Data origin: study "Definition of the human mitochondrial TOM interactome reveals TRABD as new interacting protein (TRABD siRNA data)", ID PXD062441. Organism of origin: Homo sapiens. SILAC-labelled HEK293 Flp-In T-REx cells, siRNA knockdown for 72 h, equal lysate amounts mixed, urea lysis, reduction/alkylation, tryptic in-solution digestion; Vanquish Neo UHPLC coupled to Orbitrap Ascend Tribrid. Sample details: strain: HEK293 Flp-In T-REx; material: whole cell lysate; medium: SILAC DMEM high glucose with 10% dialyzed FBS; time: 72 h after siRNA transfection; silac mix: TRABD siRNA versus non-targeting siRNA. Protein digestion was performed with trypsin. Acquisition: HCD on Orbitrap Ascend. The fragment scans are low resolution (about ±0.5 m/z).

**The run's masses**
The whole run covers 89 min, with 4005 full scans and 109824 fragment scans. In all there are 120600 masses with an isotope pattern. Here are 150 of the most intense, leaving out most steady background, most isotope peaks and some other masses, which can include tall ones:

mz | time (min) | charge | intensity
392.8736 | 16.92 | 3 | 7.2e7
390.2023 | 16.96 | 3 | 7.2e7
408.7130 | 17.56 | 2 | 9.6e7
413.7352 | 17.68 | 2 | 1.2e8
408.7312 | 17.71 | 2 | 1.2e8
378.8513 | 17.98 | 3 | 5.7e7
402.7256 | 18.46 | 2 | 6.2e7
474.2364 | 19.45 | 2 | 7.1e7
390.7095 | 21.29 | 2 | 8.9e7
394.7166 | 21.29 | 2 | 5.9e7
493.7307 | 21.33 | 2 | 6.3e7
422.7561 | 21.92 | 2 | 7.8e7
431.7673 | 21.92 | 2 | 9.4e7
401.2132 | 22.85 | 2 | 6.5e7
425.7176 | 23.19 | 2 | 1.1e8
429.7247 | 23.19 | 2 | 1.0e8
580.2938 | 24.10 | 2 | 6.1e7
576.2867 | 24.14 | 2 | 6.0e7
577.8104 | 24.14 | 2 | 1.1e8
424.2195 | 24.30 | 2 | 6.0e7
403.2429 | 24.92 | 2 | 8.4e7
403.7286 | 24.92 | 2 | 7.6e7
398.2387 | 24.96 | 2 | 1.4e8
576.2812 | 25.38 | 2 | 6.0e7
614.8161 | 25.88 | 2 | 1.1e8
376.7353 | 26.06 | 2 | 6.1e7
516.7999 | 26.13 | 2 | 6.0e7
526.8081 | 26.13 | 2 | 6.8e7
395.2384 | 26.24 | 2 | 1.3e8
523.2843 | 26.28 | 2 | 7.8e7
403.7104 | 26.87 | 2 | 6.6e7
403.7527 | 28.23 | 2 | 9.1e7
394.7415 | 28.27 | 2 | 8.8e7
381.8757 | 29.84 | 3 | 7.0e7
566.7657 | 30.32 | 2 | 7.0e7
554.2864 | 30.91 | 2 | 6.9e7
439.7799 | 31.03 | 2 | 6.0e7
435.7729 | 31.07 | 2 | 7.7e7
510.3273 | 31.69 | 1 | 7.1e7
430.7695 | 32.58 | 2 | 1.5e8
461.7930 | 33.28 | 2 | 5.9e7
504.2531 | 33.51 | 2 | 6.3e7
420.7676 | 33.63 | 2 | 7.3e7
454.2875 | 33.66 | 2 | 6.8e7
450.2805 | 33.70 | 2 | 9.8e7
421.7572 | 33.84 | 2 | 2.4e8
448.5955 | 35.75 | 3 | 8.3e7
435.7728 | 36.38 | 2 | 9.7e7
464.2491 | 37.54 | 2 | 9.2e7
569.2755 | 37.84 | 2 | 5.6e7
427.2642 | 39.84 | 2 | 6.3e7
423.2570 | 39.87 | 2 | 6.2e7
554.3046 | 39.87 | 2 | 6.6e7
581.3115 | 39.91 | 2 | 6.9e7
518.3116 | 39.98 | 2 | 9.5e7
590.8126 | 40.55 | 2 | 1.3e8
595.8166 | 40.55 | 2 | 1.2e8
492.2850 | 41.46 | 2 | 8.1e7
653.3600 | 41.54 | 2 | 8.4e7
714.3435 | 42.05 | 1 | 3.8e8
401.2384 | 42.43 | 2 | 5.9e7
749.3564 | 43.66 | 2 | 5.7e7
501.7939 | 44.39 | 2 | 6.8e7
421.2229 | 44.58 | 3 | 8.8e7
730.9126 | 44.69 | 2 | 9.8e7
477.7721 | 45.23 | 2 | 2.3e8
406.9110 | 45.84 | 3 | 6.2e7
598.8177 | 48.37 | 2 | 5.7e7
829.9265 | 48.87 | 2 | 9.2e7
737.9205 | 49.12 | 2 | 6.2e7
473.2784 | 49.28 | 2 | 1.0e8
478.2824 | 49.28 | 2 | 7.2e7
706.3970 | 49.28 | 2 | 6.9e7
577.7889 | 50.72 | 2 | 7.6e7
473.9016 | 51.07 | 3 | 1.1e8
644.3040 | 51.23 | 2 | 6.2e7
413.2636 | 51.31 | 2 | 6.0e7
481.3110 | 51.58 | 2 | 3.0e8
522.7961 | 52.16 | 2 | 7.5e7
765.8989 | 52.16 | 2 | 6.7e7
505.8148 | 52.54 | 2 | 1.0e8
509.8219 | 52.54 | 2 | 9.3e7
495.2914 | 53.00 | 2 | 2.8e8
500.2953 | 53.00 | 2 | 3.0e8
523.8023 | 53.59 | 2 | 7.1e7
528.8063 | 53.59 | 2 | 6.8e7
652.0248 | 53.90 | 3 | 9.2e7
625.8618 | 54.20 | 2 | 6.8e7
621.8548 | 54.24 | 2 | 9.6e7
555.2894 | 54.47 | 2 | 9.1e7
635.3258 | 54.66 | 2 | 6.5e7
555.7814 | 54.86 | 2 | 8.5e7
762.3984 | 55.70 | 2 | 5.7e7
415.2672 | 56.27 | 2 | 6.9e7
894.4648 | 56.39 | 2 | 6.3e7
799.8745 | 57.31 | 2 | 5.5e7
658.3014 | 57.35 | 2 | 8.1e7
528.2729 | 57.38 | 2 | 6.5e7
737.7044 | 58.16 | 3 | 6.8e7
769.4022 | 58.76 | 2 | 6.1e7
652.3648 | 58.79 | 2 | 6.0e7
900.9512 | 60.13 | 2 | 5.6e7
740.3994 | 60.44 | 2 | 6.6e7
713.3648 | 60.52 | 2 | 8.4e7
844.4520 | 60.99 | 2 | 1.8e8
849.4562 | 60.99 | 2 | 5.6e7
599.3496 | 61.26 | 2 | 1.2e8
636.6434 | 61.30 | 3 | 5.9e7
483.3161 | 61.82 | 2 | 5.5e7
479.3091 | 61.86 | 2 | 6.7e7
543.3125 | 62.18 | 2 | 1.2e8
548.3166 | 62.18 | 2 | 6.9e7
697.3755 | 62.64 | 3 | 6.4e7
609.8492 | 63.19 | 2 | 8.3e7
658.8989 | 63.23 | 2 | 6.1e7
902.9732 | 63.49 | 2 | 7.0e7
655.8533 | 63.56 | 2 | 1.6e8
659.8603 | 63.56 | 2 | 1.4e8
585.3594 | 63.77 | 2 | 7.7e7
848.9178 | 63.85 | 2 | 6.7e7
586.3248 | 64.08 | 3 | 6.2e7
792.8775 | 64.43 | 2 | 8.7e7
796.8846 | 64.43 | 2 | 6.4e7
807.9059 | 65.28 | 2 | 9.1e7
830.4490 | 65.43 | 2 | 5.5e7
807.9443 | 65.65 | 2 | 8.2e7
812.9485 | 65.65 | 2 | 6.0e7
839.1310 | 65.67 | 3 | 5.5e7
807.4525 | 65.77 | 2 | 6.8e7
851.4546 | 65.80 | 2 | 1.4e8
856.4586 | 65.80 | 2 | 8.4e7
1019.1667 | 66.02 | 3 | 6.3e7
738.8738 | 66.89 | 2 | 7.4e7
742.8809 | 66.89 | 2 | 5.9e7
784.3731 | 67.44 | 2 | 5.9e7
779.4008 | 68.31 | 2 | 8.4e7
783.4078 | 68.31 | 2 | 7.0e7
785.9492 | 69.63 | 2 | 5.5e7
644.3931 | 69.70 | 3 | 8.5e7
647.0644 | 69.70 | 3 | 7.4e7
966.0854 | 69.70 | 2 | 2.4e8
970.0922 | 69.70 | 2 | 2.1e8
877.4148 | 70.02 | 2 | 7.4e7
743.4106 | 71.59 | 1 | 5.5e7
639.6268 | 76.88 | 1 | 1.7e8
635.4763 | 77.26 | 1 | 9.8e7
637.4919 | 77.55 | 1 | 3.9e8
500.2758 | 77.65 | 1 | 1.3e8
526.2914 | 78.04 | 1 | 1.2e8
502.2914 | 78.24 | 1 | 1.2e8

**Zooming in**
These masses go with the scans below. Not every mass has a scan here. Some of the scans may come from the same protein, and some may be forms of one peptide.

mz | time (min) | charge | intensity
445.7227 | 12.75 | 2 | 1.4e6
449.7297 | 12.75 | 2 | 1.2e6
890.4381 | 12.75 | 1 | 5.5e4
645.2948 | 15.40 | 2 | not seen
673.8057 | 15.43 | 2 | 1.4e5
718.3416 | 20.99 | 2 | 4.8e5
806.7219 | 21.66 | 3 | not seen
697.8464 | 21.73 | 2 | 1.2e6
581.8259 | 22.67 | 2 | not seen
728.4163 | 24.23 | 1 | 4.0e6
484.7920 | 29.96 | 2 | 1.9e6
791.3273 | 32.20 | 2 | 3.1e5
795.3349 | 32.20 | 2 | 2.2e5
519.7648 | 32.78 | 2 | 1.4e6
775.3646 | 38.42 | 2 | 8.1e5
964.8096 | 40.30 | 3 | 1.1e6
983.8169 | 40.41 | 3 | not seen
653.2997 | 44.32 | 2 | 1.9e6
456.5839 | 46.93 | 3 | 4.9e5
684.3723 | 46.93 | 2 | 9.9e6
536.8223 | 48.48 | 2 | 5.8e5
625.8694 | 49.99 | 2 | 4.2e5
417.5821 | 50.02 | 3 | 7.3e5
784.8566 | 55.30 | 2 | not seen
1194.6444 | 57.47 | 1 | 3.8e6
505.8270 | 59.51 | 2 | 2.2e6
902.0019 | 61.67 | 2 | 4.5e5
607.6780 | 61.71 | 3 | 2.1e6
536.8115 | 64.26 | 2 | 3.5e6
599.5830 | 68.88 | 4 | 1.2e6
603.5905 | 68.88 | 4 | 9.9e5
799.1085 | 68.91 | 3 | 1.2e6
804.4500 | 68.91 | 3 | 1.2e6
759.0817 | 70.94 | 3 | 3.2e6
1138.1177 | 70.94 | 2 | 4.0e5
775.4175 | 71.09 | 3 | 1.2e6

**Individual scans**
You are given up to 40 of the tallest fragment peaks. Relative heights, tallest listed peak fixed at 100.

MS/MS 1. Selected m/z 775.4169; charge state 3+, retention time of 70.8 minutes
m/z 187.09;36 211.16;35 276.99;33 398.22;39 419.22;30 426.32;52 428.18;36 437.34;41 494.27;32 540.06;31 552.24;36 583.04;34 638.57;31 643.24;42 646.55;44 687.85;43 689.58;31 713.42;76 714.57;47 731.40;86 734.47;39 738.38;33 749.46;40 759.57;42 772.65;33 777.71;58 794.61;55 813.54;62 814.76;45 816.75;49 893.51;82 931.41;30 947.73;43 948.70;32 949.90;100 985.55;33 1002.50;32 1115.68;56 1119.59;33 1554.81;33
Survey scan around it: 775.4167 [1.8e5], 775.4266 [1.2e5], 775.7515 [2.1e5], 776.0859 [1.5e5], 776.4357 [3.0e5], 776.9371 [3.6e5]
Interpretation: not identified

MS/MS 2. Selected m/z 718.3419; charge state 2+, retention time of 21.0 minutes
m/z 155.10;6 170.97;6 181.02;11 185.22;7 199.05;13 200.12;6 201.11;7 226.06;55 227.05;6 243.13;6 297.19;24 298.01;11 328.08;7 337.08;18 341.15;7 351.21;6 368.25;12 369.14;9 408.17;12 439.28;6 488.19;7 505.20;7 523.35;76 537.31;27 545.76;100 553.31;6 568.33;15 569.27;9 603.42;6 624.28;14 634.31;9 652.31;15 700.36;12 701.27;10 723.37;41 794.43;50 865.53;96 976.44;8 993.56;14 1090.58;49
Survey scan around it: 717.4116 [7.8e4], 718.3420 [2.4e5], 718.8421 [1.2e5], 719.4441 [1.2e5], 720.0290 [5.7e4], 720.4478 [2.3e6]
Interpretation: ESEPQAAAEPAEAK[+8.0142] (confident)
From: Brain acid soluble protein 1 (BASP1, P80723)
Fragment ions: 545.76 y11 2+, 865.53 y9, 523.35 y5, 226.06 y2, 794.43 y8, 1090.58 y11, 723.37 y7, 652.31 y6, 993.56 y10, 624.28 b6-H2O, 199.05 b2-H2O, 408.17 y4-H2O, 634.31 y6-H2O, 976.44 y10-NH3, 488.19 y10-H2O 2+, 505.20 y5-H2O, 328.08 b3-H2O, 553.31 b5-H2O, 155.10 y1

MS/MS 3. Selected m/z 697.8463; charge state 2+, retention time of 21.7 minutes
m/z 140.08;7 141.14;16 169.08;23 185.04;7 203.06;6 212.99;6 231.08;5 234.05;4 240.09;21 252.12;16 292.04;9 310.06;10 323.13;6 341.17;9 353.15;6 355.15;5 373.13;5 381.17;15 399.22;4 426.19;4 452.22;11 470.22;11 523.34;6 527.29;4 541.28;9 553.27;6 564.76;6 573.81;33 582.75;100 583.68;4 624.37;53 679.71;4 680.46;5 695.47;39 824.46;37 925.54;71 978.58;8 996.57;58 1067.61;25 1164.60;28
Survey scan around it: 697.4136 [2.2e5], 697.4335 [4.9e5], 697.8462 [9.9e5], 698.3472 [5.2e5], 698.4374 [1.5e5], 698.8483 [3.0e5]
Interpretation: ETPAATEAPSSTPK[+8.0142] (confident)
From: Brain acid soluble protein 1 (BASP1, P80723)
Fragment ions: 582.75 y12 2+, 925.54 y9, 996.57 y10, 624.37 y6, 695.47 y7, 824.46 y8, 573.81 y12-H2O 2+, 1164.60 y12, 1067.61 y11, 252.12 y2, 381.17 b4-H2O, 470.22 b5, 452.22 b5-H2O, 310.06 b3-H2O, 978.58 y10-H2O, 203.06 a2, 353.15 y3, 212.99 b2-H2O, 553.27 b6-H2O, 231.08 b2, 399.22 b4, 527.29 y5

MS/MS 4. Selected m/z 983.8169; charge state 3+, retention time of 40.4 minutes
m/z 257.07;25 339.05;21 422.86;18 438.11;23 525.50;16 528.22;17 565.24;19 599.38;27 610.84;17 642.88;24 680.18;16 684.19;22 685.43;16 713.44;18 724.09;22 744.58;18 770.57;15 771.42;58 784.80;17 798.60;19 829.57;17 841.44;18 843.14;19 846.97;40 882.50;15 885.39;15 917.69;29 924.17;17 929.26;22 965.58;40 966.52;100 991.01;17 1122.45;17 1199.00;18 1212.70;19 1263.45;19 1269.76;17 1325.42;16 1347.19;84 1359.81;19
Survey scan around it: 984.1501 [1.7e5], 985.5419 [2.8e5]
Interpretation: no reliable match

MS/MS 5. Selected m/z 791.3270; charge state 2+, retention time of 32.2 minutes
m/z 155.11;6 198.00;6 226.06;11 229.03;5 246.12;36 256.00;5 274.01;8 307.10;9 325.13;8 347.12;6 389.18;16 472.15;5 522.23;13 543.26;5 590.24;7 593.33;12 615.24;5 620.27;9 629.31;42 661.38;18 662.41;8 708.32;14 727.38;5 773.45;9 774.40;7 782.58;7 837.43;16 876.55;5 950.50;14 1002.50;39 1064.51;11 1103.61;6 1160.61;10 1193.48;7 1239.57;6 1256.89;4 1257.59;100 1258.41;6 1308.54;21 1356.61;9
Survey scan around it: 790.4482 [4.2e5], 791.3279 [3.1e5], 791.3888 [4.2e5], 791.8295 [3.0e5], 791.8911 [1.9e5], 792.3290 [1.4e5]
Interpretation: C[+57.0215]LDENLEDASQC[+57.0215]K (confident)
From: Cytochrome c oxidase assembly factor 6 homolog (COA6, Q5JTJ3)
Fragment ions: 1257.59 b11-H2O, 246.12 a2, 1308.54 y11, 389.18 b3, 837.43 y7, 708.32 y6, 950.50 y8, 522.23 y4, 593.33 y5, 1064.51 y9, 307.10 y2, 274.01 b2, 782.58 prec-H2O 2+, 1193.48 y10, 1258.41 b11-H2O 13C, 727.38 b6-H2O, 256.00 b2-H2O, 615.24 b5-NH3

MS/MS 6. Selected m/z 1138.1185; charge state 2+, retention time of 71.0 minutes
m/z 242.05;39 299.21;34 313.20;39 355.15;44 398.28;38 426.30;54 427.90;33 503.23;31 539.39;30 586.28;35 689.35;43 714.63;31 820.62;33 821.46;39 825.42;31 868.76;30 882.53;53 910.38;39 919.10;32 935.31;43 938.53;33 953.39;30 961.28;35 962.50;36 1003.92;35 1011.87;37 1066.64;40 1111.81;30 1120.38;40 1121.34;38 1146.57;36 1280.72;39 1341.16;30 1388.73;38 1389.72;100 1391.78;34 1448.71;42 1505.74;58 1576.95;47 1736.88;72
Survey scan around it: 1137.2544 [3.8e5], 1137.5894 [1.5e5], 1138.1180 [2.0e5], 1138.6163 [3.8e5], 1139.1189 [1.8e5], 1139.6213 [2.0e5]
Interpretation: GLIAAIC[+57.0215]AGPTALLAHEIGFGSK[+8.0142] (confident)
From: Parkinson disease protein 7 (PARK7, Q99497)
Fragment ions: 1736.88 y17, 1505.74 y15, 426.30 b5, 882.53 y8, 1576.95 y16, 355.15 b4, 1448.71 y14, 1066.64 y10, 242.05 y2, 961.28 y19 2+, 299.21 y3, 503.23 y5, 539.39 b6, 953.39 y9, 868.76 y17 2+

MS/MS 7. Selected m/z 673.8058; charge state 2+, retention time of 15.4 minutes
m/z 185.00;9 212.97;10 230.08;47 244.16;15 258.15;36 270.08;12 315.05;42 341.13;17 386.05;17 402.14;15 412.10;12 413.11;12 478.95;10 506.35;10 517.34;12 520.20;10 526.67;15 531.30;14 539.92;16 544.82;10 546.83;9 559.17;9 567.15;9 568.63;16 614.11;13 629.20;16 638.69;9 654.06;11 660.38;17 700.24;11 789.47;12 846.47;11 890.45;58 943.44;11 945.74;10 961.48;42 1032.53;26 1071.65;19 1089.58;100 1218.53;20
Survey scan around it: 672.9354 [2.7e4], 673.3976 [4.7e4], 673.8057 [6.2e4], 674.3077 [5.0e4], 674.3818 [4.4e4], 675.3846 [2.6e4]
Interpretation: [+57.0215]-AEGAATEEEGTPK (possible); alternatively AE[+57.0215]GAATEEEGTPK (unlikely)
From: Brain acid soluble protein 1 (BASP1, P80723), if the peptide is right
Fragment ions for the leading candidate: 1089.58 y11, 890.45 y8, 230.08 a2, 315.05 b3, 961.48 y9, 258.15 b2, 1032.53 y10, 1218.53 y12, 660.38 y6, 386.05 b4, 402.14 y4, 244.16 y2, 531.30 y5, 789.47 y7, 943.44 y9-H2O

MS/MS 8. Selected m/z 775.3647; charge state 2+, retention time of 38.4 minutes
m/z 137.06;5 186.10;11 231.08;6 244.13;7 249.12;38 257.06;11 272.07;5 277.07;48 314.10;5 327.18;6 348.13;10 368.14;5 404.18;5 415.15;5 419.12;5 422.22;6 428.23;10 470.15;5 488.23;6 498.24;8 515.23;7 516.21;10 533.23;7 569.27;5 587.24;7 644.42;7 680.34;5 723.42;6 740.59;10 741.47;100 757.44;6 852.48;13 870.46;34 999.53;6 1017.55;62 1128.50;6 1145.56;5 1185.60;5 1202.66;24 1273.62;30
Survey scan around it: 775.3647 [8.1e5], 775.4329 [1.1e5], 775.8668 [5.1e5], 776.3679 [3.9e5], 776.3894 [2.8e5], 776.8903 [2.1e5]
Interpretation: FEAGQFEPSETTAK[+8.0142] (confident)
From: Cytochrome c oxidase assembly factor 6 homolog (COA6, Q5JTJ3)
Fragment ions: 741.47 y7, 1017.55 y9, 277.07 b2, 249.12 a2, 870.46 y8, 1273.62 y12, 1202.66 y11, 852.48 y8-H2O, 428.23 y4, 348.13 b3, 516.21 b5-NH3, 515.23 b5-H2O, 644.42 y6, 533.23 b5, 723.42 y7-H2O, 1128.50 y10-NH3, 327.18 y3, 999.53 y9-H2O, 1145.56 y10, 680.34 b6, 1185.60 y11-NH3, 137.06 y1-H2O

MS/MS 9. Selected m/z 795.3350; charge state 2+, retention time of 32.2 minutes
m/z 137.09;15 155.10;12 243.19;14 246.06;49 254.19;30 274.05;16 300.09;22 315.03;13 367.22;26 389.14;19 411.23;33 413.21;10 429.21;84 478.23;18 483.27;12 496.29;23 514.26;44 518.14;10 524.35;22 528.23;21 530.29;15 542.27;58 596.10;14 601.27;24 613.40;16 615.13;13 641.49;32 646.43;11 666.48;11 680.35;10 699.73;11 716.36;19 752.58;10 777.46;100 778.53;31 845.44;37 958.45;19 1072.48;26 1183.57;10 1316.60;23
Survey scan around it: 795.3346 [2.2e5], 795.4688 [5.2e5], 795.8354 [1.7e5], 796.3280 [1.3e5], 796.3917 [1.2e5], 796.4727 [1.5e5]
Compared with scan 5, this peptide measures about 8.02 Da heavier. The peaks in common include that scan's b2 and b3. Shifted by that mass: that scan's y2 to 315.03, y4 to 530.29, y5 to 601.27, y6 to 716.36, y7 to 845.44.
Interpretation: C[+57.0215]LDENLEDASQC[+57.0215]K[+8.0142] (confident)
From: Cytochrome c oxidase assembly factor 6 homolog (COA6, Q5JTJ3)
Fragment ions: 246.06 a2, 845.44 y7, 1072.48 y9, 601.27 y5, 1316.60 y11, 389.14 b3, 716.36 y6, 958.45 y8, 274.05 b2, 137.09 y1-H2O, 530.29 y4, 315.03 y2, 615.13 b5-NH3, 155.10 y1, 518.14 b4, 1183.57 y10-H2O

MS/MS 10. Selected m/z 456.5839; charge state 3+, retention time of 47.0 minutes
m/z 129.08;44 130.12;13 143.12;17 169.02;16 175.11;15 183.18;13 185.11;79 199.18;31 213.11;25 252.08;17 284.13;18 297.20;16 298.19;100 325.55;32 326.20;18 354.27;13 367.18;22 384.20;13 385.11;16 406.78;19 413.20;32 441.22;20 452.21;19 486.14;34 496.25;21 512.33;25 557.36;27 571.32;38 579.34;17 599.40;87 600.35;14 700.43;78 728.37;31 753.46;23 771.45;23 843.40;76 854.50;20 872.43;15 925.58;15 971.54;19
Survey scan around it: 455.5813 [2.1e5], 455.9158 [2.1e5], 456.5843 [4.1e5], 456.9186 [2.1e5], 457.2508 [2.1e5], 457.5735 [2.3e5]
Interpretation: VIDPATATSVDLR[+10.0083] (confident)
From: T-complex protein 1 subunit delta (CCT4, P50991)
Fragment ions: 298.19 y2, 599.40 y5, 185.11 y1, 700.43 y6, 413.20 y3, 213.11 b2, 512.33 y4, 771.45 y7, 496.25 b5, 579.34 b6-H2O, 385.11 b8 2+, 872.43 y8, 600.35 y5 13C

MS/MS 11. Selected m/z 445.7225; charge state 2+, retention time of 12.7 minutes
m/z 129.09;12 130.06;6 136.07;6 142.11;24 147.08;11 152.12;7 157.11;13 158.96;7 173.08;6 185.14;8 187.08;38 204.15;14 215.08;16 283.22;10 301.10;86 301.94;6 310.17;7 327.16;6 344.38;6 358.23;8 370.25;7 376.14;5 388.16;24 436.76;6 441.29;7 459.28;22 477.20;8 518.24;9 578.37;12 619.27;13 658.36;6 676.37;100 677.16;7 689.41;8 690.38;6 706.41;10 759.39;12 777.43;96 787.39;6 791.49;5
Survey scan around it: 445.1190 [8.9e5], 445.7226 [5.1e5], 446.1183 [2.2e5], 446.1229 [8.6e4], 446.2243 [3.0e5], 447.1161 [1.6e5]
Interpretation: ITGC[+57.0215]ASPGK (confident)
From: T-complex protein 1 subunit delta (CCT4, P50991)
Fragment ions: 676.37 y7, 777.43 y8, 301.10 y3, 187.08 a2, 388.16 y4, 459.28 y5, 215.08 b2, 204.15 y2, 619.27 y6, 129.09 y1-H2O, 759.39 y8-H2O, 147.08 y1, 283.22 y3-H2O, 441.29 y5-H2O, 310.17 y6 2+, 370.25 y4-H2O, 436.76 prec-H2O 2+, 658.36 y7-H2O

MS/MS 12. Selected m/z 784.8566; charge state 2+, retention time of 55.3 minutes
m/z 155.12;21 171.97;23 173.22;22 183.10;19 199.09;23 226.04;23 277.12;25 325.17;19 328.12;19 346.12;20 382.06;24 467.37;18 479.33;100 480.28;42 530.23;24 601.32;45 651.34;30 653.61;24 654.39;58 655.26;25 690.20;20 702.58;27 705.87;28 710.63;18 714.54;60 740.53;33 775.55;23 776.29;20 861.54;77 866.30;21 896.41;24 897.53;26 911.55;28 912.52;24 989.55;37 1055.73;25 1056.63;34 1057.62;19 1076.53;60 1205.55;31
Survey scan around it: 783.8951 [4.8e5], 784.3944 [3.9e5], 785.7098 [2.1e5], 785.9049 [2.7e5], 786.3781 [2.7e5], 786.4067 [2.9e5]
Interpretation: ESFESQFLADTER[+10.0083] (confident)
From: Cullin-1 (CUL1, Q13616)
Fragment ions: 861.54 y7, 1076.53 y9, 714.54 y6, 601.32 y5, 989.55 y8, 1205.55 y10, 530.23 y4, 199.09 b2-H2O, 346.12 b3-H2O

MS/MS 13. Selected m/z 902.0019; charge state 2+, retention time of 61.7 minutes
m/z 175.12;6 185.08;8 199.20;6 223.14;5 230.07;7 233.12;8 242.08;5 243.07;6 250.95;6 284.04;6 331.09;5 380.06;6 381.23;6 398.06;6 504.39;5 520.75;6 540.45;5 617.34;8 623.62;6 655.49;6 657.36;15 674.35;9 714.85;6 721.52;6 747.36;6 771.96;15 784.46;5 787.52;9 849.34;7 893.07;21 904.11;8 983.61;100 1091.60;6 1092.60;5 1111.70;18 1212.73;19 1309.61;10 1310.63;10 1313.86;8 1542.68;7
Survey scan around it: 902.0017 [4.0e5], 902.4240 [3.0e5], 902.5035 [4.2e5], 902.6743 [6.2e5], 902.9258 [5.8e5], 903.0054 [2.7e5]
Interpretation: FLNDTTKPVGLLLSER (confident)
From: BRCA2 and CDKN1A-interacting protein (BCCIP, Q9P287)
Fragment ions: 983.61 y9, 893.07 prec-H2O 2+, 1212.73 y11, 1111.70 y10, 657.36 y12 2+, 771.96 y14 2+, 787.52 y7, 674.35 b6-H2O, 233.12 a2, 617.34 y5, 1313.86 y12, 243.07 b2-H2O, 714.85 y13 2+, 175.12 y1, 504.39 y4

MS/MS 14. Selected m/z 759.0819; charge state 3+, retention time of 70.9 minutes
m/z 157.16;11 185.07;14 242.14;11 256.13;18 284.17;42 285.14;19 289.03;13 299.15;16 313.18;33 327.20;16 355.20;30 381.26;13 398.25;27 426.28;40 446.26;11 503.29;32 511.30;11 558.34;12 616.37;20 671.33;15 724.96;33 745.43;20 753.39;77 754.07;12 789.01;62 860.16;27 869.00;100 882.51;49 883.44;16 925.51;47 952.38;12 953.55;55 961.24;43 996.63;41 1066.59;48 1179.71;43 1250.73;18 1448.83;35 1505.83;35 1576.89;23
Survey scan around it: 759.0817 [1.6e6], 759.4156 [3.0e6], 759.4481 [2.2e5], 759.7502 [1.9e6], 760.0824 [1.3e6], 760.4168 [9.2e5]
Same neutral mass as scan 6, at another charge and at about the same time. Recurring here: that scan's y8, y9, y10, y14, y15, y16, y17 2+ and y19 2+.
Interpretation: GLIAAIC[+57.0215]AGPTALLAHEIGFGSK[+8.0142] (confident)
From: Parkinson disease protein 7 (PARK7, Q99497)
Fragment ions: 869.00 y17 2+, 789.01 y16 2+, 953.55 y9, 882.51 y8, 1066.59 y10, 925.51 y18 2+, 961.24 y19 2+, 1179.71 y11, 284.17 b3, 996.63 y20 2+, 426.28 b5, 1448.83 y14, 1505.83 y15, 724.96 y14 2+, 503.29 y5, 355.20 b4, 860.16 y17-H2O 2+, 398.25 a5, 1576.89 y16, 616.37 y6, 745.43 y7, 256.13 a3, 1250.73 y12, 883.44 y8 13C, 327.20 a4, 299.15 y3, 671.33 a7, 242.14 y2, 446.26 y4

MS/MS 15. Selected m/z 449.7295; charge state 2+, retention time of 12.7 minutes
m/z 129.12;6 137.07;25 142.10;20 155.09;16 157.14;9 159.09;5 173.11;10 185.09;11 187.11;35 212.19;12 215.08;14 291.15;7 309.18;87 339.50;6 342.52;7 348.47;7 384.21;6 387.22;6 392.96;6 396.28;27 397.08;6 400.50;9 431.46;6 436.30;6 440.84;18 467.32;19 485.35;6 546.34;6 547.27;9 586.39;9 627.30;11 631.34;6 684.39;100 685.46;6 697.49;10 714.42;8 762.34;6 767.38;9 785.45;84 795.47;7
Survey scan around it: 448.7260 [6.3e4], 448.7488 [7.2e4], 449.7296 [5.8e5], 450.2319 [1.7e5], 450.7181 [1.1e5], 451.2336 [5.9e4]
Relative to scan 11, the neutral mass is about 8.01 Da heavier. Recurring here: scan 11's b2. Shifted by that mass: that scan's y1 to 155.09, y2 to 212.19, y3 to 309.18, y4 to 396.28, y5 to 467.32.
Interpretation: ITGC[+57.0215]ASPGK[+8.0142] (confident)
From: T-complex protein 1 subunit delta (CCT4, P50991)
Fragment ions: 684.39 y7, 309.18 y3, 785.45 y8, 187.11 a2, 396.28 y4, 137.07 y1-H2O, 467.32 y5, 440.84 prec-H2O 2+, 155.09 y1, 215.08 b2, 212.19 y2, 627.30 y6, 767.38 y8-H2O, 291.15 y3-H2O, 685.46 y7 13C, 485.35 b5-H2O, 384.21 y8-H2O 2+

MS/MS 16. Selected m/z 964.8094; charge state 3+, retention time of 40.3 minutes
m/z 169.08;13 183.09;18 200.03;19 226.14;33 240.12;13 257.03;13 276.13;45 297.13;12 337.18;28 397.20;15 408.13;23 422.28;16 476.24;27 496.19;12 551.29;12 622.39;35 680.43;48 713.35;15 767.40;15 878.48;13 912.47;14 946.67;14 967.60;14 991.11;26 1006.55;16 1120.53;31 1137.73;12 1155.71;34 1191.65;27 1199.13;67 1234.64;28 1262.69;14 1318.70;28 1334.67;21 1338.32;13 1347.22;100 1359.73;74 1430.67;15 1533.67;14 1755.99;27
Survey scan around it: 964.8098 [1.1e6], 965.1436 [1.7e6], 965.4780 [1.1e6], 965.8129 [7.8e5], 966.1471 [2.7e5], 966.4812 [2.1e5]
Interpretation: AQGPAASAEEPKPVEAPAANSDQTVTVKE (confident)
From: Brain acid soluble protein 1 (BASP1, P80723)
Fragment ions: 1347.22 y27 2+, 1359.73 y13, 1199.13 y23 2+, 680.43 y13 2+, 276.13 y2, 1155.71 y22 2+, 1120.53 y10, 1318.70 y26 2+, 1234.64 b13 or y24 2+, 337.18 b4-NH3, 1191.65 y11, 476.24 y4, 1755.99 y17, 991.11 y19 2+, 408.13 b5-NH3, 200.03 b2, 183.09 b2-NH3, 1006.55 y9, 767.40 b16 2+, 1430.67 y14, 397.20 a5, 1262.69 y12, 912.47 b10, 1533.67 b16, 1338.32 y27-H2O 2+, 240.12 b3-NH3, 257.03 b3, 496.19 b6

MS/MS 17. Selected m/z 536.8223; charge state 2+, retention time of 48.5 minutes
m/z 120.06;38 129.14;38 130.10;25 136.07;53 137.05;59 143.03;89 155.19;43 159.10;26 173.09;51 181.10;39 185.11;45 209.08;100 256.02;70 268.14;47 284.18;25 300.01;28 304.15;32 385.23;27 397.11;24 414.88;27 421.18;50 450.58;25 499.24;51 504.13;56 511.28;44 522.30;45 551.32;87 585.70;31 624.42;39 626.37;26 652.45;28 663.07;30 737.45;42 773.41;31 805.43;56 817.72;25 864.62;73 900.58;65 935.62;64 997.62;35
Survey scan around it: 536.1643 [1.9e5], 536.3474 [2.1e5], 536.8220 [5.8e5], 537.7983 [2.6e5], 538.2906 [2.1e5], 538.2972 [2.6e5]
Interpretation: HALVTPWLK[+8.0142] (confident)
From: E3 ubiquitin-protein ligase listerin (LTN1, O94822)
Fragment ions: 209.08 b2, 551.32 y4, 864.62 y7, 935.62 y8, 137.05 y1-H2O, 805.43 b7, 421.18 b4, 268.14 y2, 522.30 b5, 155.19 y1, 181.10 a2, 304.15 b3-H2O, 652.45 y5, 159.10 imm(W)

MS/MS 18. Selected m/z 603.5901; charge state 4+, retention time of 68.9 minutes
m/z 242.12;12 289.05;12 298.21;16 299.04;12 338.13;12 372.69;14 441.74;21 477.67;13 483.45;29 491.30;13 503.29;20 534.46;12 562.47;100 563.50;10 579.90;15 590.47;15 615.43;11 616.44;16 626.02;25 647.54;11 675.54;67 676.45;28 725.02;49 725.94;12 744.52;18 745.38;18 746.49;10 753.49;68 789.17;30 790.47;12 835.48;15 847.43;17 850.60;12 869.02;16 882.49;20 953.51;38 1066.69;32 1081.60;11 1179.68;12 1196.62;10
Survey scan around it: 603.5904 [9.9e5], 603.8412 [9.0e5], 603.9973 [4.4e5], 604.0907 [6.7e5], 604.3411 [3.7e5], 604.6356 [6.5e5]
Against scan 14, the neutral mass is about 136.11 Da heavier. Shared peaks include that scan's y7, y8, y9, y10, y11, y14 2+, y16 2+ and y17 2+. Shifted by that mass: scan 14's b4 to 491.30 (b5 here), b5 to 562.47 (b6 here).
Interpretation: K[+8.0142]GLIAAIC[+57.0215]AGPTALLAHEIGFGSK[+8.0142] (confident)
From: Parkinson disease protein 7 (PARK7, Q99497)
Fragment ions: 562.47 b6, 753.49 y15 2+, 675.54 b7, 725.02 y14 2+, 953.51 y9, 1066.69 y10, 789.17 y16 2+, 626.02 y12 2+, 441.74 y8 2+, 882.49 y8, 503.29 y5, 744.52 y15-H2O 2+, 745.38 y7, 616.44 y6, 869.02 y17 2+, 835.48 b8, 590.47 y11 2+, 579.90 y17 3+, 491.30 b5, 242.12 y2, 1179.68 y11, 563.50 b6 13C, 746.49 y7 13C

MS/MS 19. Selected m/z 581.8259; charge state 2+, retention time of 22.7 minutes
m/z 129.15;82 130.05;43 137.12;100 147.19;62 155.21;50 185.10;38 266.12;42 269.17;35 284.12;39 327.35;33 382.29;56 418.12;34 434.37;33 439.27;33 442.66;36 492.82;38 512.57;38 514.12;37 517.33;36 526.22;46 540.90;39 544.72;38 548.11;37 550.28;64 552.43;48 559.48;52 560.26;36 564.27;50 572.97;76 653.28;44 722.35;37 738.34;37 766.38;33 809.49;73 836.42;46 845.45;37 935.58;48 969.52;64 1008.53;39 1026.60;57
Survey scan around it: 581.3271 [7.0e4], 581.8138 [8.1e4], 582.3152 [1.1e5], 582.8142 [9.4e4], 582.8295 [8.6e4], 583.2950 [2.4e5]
Interpretation: K[+8.0142]C[+57.0215]EQVLIEK[+8.0142] (confident)
From: Cullin-1 (CUL1, Q13616)
Fragment ions: 137.12 y1-H2O, 572.97 prec-H2O 2+, 1026.60 y8, 155.21 y1, 653.28 b5, 1008.53 b8, 284.12 y2, 269.17 a2, 766.38 b6

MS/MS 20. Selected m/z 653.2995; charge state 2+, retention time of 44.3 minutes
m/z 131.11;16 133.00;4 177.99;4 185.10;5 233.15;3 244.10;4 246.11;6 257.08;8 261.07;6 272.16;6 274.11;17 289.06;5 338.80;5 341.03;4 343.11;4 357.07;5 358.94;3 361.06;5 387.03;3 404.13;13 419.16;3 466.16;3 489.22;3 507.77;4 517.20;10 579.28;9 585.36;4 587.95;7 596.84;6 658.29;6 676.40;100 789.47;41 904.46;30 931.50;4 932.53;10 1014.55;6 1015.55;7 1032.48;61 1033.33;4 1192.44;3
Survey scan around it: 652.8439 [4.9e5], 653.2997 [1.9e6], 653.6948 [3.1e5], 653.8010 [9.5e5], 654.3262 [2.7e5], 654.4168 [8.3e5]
Interpretation: LC[+57.0215]QDLPC[+57.0215]FSR[+10.0083] (confident)
From: Histone acetyltransferase type B catalytic subunit (HAT1, O14929)
Fragment ions: 676.40 y5, 1032.48 y8, 789.47 y6, 904.46 y7, 274.11 b2, 517.20 b4, 579.28 y4, 257.08 b2-NH3, 1015.55 y8-NH3, 272.16 y2, 658.29 y5-H2O, 246.11 a2, 596.84 y9 2+, 1014.55 y8-H2O, 338.80 y5 2+, 185.10 y1, 507.77 y8-H2O 2+, 1033.33 y8 13C, 1192.44 y9, 419.16 y3, 489.22 a4

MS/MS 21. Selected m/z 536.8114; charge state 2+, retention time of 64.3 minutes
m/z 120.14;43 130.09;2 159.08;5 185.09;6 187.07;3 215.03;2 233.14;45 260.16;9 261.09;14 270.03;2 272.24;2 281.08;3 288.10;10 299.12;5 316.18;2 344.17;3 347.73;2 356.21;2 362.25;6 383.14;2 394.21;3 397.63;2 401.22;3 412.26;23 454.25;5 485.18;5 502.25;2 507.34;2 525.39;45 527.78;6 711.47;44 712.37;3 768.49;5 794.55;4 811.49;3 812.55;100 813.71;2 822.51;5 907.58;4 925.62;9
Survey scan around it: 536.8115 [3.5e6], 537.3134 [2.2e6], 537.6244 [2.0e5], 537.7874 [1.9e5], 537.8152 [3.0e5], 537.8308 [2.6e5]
Interpretation: FLTWILNR[+10.0083] (confident)
From: Asparagine--tRNA ligase, cytoplasmic (NARS1, O43776)
Fragment ions: 812.55 y6, 525.39 y4, 233.14 a2, 711.47 y5, 412.26 y3, 261.09 b2, 925.62 y7, 185.09 y1, 362.25 b3, 299.12 y2, 159.08 imm(W), 794.55 y6-H2O, 907.58 y7-H2O, 394.21 y3-H2O, 344.17 b3-H2O, 712.37 y5 13C, 507.34 y4-H2O, 813.71 y6 13C

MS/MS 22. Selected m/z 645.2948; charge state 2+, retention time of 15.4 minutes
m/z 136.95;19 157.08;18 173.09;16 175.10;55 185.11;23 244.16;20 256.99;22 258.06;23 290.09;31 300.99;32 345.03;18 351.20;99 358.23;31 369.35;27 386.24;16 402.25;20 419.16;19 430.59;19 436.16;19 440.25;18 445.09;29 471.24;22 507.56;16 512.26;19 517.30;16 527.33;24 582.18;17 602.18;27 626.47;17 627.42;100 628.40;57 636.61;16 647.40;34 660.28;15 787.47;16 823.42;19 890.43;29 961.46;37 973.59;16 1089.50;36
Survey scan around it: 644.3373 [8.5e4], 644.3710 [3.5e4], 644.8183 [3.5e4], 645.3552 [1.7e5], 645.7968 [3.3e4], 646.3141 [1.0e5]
Interpretation: AEGAATEEEGTPK (confident)
From: Brain acid soluble protein 1 (BASP1, P80723)
Fragment ions: 961.46 y9, 1089.50 y11, 890.43 y8, 258.06 b3, 244.16 y2, 402.25 y4, 173.09 a2, 636.61 prec-H2O 2+, 386.24 y7-H2O 2+, 660.28 y6

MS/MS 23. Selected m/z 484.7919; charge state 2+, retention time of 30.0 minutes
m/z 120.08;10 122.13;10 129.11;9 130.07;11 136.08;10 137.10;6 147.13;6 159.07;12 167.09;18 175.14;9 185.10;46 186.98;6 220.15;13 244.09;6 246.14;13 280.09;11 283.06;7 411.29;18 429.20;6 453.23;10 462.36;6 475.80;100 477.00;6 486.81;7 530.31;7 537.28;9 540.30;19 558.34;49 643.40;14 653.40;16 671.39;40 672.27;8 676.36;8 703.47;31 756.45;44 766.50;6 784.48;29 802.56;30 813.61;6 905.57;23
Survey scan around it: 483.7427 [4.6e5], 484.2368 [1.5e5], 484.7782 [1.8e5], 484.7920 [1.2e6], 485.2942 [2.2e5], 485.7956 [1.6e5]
Interpretation: R[+10.0083]VYEILR[+10.0083] (confident)
From: Histone acetyltransferase type B catalytic subunit (HAT1, O14929)
Fragment ions: 475.80 prec-H2O 2+, 558.34 b4, 185.10 y1, 671.39 b5, 703.47 y5, 802.56 y6, 784.48 b6, 540.30 y4 or b4-H2O, 411.29 y3 or b3-H2O, 167.09 y1-H2O, 653.40 b5-H2O, 643.40 a5, 136.08 imm(Y), 672.27 b5 13C, 530.31 a4, 429.20 b3, 766.50 b6-H2O

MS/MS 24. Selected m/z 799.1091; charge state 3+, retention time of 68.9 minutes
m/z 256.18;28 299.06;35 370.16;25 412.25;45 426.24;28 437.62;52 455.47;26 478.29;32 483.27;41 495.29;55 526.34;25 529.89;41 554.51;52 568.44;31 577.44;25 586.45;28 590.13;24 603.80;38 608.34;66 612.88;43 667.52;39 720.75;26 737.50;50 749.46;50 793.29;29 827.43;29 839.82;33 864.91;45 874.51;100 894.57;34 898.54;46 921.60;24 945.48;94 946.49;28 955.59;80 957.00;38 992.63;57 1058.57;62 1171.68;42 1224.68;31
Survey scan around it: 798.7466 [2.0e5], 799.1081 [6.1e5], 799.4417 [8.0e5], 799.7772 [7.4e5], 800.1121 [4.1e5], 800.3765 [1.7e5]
Interpretation: KGLIAAIC[+57.0215]AGPTALLAHEIGFGSK (confident)
From: Parkinson disease protein 7 (PARK7, Q99497)
Fragment ions: 874.51 y8, 945.48 y9, 955.59 b10, 608.34 y6, 1058.57 y10, 992.63 y20 2+, 495.29 y5, 554.51 b6, 749.46 y15 2+, 737.50 y7, 898.54 b9, 864.91 y17 2+, 412.25 b4, 612.88 b13 2+, 1171.68 y11, 483.27 b5, 529.89 y10 2+, 667.52 b7, 957.00 y19 2+, 894.57 b18 2+, 478.29 b10 2+ or y5-NH3, 1224.68 b13, 827.43 b8, 793.29 prec-H2O 3+, 946.49 y9 13C, 586.45 y11 2+, 577.44 b12 2+, 921.60 y18 2+

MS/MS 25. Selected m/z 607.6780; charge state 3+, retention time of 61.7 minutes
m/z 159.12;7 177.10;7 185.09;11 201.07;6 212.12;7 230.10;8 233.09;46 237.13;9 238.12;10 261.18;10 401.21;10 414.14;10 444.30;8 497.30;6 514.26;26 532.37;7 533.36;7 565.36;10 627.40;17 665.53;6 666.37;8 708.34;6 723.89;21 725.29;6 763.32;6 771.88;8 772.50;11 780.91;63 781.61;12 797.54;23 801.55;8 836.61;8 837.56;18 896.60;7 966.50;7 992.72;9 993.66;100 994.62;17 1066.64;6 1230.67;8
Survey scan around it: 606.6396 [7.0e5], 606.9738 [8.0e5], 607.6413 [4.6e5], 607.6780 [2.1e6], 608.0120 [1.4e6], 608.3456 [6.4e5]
Against scan 13, this peptide measures about 18.02 Da heavier. Shifted by that mass, divided by the ion's charge: that scan's y11 to 1230.67, y12 2+ to 666.37, y13 2+ to 723.89, y14 2+ to 780.91.
Interpretation: FLNDTTK[+8.0142]PVGLLLSER[+10.0083] (confident)
From: BRCA2 and CDKN1A-interacting protein (BCCIP, Q9P287)
Fragment ions: 993.66 y9, 780.91 y14 2+, 233.09 a2, 514.26 y4, 797.54 y7, 723.89 y13 2+, 837.56 y15 2+, 627.40 y5, 994.62 y9 13C, 185.09 y1, 565.36 y10 2+, 261.18 b2, 401.21 y3, 1230.67 y11, 771.88 y14-H2O 2+, 666.37 y12 2+, 896.60 y8, 532.37 b10-H2O 2+, 201.07 y3 2+

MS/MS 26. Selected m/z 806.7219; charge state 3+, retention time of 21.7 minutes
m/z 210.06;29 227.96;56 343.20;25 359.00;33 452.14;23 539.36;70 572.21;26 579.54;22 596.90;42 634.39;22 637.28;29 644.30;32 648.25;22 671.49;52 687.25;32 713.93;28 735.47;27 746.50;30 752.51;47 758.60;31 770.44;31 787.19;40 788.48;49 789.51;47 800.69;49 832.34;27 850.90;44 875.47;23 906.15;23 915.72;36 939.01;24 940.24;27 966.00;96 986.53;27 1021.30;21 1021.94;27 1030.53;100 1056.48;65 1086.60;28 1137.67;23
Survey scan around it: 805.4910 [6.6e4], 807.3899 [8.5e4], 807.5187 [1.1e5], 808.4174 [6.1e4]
Interpretation: GSTIETEQK[+8.0142]EDK[+8.0142]GEDSEPVTSK[+8.0142] (confident)
From: Protein enabled homolog (ENAH, Q8N8S7)
Fragment ions: 1030.53 y18 2+, 966.00 y17 2+, 539.36 y5, 1056.48 y10, 800.69 prec-H2O 3+, 850.90 y15 2+, 596.90 y11 2+, 787.19 y14 2+, 915.72 y16 2+, 359.00 b4, 644.30 y17 3+, 1021.94 y18-NH3 2+ or y18-H2O 2+, 832.34 b15 2+, 940.24 b17 2+, 343.20 y3, 1137.67 y20 2+

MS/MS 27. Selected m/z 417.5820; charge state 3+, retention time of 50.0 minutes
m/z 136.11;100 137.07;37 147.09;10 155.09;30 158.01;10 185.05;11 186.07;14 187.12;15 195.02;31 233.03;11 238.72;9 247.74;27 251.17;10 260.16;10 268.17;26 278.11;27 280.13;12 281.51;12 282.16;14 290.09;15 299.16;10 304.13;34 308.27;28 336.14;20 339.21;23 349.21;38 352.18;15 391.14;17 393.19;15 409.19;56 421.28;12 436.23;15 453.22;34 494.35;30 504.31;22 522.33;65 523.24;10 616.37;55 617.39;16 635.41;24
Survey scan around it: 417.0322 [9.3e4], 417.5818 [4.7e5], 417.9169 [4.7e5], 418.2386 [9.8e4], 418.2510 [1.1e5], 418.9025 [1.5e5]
Interpretation: TIHGLIYNALK[+8.0142] (confident)
From: Serine/threonine-protein phosphatase 2A 56 kDa regulatory subunit delta isoform (PPP2R5D, Q14738) (or a close relative)
Fragment ions: 136.11 imm(Y), 522.33 b5, 409.19 b4, 616.37 y5, 453.22 y4, 155.09 y1, 268.17 y2, 635.41 b6, 339.21 y3, 504.31 b5-H2O, 391.14 b4-H2O, 352.18 b3, 436.23 y4-NH3, 187.12 a2, 251.17 y2-NH3, 523.24 b5 13C

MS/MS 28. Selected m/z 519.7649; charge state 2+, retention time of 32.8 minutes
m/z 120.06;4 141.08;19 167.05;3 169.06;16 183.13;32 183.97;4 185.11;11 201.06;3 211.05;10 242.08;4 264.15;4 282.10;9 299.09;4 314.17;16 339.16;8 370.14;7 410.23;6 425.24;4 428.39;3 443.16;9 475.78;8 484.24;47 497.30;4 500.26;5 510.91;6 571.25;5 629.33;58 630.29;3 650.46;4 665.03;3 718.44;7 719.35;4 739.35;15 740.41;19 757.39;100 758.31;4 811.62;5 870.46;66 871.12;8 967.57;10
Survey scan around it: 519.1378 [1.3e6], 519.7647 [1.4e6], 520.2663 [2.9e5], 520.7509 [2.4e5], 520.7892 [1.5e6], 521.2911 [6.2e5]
Interpretation: APIQWEER[+10.0083] (confident)
From: Isocitrate dehydrogenase [NAD] subunit alpha, mitochondrial (IDH3A, P50213)
Fragment ions: 757.39 y5, 870.46 y6, 629.33 y4, 484.24 y7 2+, 141.08 a2, 740.41 y5-NH3, 314.17 y2, 169.06 b2, 739.35 y5-H2O, 185.11 y1, 967.57 y7, 443.16 y3, 282.10 b3, 370.14 y5-H2O 2+, 510.91 prec-H2O 2+, 410.23 b4, 264.15 b3-H2O, 758.31 y5 13C, 425.24 y3-H2O, 630.29 y4 13C, 167.05 y1-H2O

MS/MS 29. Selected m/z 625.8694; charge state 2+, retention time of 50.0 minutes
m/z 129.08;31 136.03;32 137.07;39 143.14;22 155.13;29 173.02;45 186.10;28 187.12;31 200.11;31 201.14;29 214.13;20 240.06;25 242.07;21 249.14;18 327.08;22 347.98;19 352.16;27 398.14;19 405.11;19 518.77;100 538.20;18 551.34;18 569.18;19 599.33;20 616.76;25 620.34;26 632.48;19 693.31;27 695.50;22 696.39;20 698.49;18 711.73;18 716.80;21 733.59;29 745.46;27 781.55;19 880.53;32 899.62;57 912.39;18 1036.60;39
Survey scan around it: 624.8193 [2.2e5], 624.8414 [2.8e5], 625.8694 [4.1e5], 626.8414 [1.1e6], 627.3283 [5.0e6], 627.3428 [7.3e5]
Interpretation: TIHGLIYNALK[+8.0142] (confident)
From: Serine/threonine-protein phosphatase 2A 56 kDa regulatory subunit delta isoform (PPP2R5D, Q14738) (or a close relative)
Fragment ions: 518.77 y9 2+, 899.62 y8, 1036.60 y9, 137.07 y1-H2O, 136.03 imm(Y), 187.12 a2, 155.13 y1, 352.16 b3, 616.76 prec-H2O 2+, 599.33 y5-NH3, 912.39 b8

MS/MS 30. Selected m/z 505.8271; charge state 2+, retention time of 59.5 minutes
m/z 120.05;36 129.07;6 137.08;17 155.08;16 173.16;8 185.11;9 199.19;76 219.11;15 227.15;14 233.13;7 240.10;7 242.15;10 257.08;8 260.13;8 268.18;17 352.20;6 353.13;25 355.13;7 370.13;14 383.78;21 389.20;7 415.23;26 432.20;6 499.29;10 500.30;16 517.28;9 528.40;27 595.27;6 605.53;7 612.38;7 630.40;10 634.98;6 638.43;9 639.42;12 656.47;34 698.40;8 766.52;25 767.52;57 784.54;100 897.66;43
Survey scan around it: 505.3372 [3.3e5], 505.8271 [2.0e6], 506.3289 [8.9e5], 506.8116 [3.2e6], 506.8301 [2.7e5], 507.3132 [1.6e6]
Interpretation: LLQQLFLK[+8.0142] (confident)
From: BRCA2 and CDKN1A-interacting protein (BCCIP, Q9P287)
Fragment ions: 784.54 y6, 199.19 a2, 897.66 y7, 120.05 imm(F), 656.47 y5, 528.40 y4, 415.23 y3, 766.52 y6-H2O, 268.18 y2, 137.08 y1-H2O, 155.08 y1, 227.15 b2, 639.42 y5-NH3, 638.43 y5-H2O, 355.13 b3

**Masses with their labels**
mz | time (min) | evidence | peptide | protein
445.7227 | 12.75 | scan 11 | ITGC[+57.0215]ASPGK | CCT4
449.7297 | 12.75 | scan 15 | ITGC[+57.0215]ASPGK[+8.0142] | CCT4
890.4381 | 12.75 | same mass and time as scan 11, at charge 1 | ITGC[+57.0215]ASPGK | CCT4
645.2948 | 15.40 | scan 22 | AEGAATEEEGTPK | BASP1
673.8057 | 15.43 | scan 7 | [+57.0215]-AEGAATEEEGTPK (uncertain) | BASP1, if the peptide is right
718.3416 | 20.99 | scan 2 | ESEPQAAAEPAEAK[+8.0142] | BASP1
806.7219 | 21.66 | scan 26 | GSTIETEQK[+8.0142]EDK[+8.0142]GEDSEPVTSK[+8.0142] | ENAH
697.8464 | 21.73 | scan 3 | ETPAATEAPSSTPK[+8.0142] | BASP1
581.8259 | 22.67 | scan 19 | K[+8.0142]C[+57.0215]EQVLIEK[+8.0142] | CUL1
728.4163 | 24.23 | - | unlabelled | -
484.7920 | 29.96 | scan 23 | R[+10.0083]VYEILR[+10.0083] | HAT1
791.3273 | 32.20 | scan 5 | C[+57.0215]LDENLEDASQC[+57.0215]K | COA6
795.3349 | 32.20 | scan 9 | C[+57.0215]LDENLEDASQC[+57.0215]K[+8.0142] | COA6
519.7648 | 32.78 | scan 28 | APIQWEER[+10.0083] | IDH3A
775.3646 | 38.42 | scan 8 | FEAGQFEPSETTAK[+8.0142] | COA6
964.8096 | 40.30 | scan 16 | AQGPAASAEEPKPVEAPAANSDQTVTVKE | BASP1
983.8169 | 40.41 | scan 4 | unlabelled | -
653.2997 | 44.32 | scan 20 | LC[+57.0215]QDLPC[+57.0215]FSR[+10.0083] | HAT1
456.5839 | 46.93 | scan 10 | VIDPATATSVDLR[+10.0083] | CCT4
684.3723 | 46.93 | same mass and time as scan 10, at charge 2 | VIDPATATSVDLR[+10.0083] | CCT4
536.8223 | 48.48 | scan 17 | HALVTPWLK[+8.0142] | LTN1
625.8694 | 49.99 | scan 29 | TIHGLIYNALK[+8.0142] | PPP2R5D (or a close relative)
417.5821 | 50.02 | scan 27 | TIHGLIYNALK[+8.0142] | PPP2R5D (or a close relative)
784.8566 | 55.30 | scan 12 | ESFESQFLADTER[+10.0083] | CUL1
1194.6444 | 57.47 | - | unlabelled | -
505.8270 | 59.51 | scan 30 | LLQQLFLK[+8.0142] | BCCIP
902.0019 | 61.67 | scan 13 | FLNDTTKPVGLLLSER | BCCIP
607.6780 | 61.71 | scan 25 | FLNDTTK[+8.0142]PVGLLLSER[+10.0083] | BCCIP
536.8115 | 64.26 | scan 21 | FLTWILNR[+10.0083] | NARS1
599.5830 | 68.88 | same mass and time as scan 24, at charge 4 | KGLIAAIC[+57.0215]AGPTALLAHEIGFGSK | PARK7
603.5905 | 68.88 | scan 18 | K[+8.0142]GLIAAIC[+57.0215]AGPTALLAHEIGFGSK[+8.0142] | PARK7
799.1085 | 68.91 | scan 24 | KGLIAAIC[+57.0215]AGPTALLAHEIGFGSK | PARK7
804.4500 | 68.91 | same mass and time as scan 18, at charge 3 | K[+8.0142]GLIAAIC[+57.0215]AGPTALLAHEIGFGSK[+8.0142] | PARK7
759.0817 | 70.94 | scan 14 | GLIAAIC[+57.0215]AGPTALLAHEIGFGSK[+8.0142] | PARK7
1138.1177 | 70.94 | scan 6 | GLIAAIC[+57.0215]AGPTALLAHEIGFGSK[+8.0142] | PARK7
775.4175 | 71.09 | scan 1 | unlabelled | -

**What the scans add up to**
- Scans 2, 3, 16 and 22: 4 peptides of Brain acid soluble protein 1 (BASP1, P80723). These scans cover residues 26-52 and 185-227 of its 227 residues. Scan 7 may belong here too.
- Scans 5, 8 and 9: 2 peptides of Cytochrome c oxidase assembly factor 6 homolog (COA6, Q5JTJ3). These scans cover residues 68-80 and 111-124 of its 125 residues.
- Scans 6, 14, 18 and 24: 2 peptides of Parkinson disease protein 7 (PARK7, Q99497). These scans cover residues 99-122 of its 189 residues.
- Scans 10, 11 and 15: 2 peptides of T-complex protein 1 subunit delta (CCT4, P50991). These scans cover residues 194-206 and 376-384 of its 539 residues.
- Scans 12 and 19: 2 peptides of Cullin-1 (CUL1, Q13616). These scans cover residues 230-242 and 290-298 of its 776 residues.
- Scans 13, 25 and 30: 2 peptides of BRCA2 and CDKN1A-interacting protein (BCCIP, Q9P287). These scans cover residues 77-84 and 168-183 of its 314 residues.
- Scans 20 and 23: 2 peptides of Histone acetyltransferase type B catalytic subunit (HAT1, O14929). These scans cover residues 293-302 and 330-336 of its 419 residues.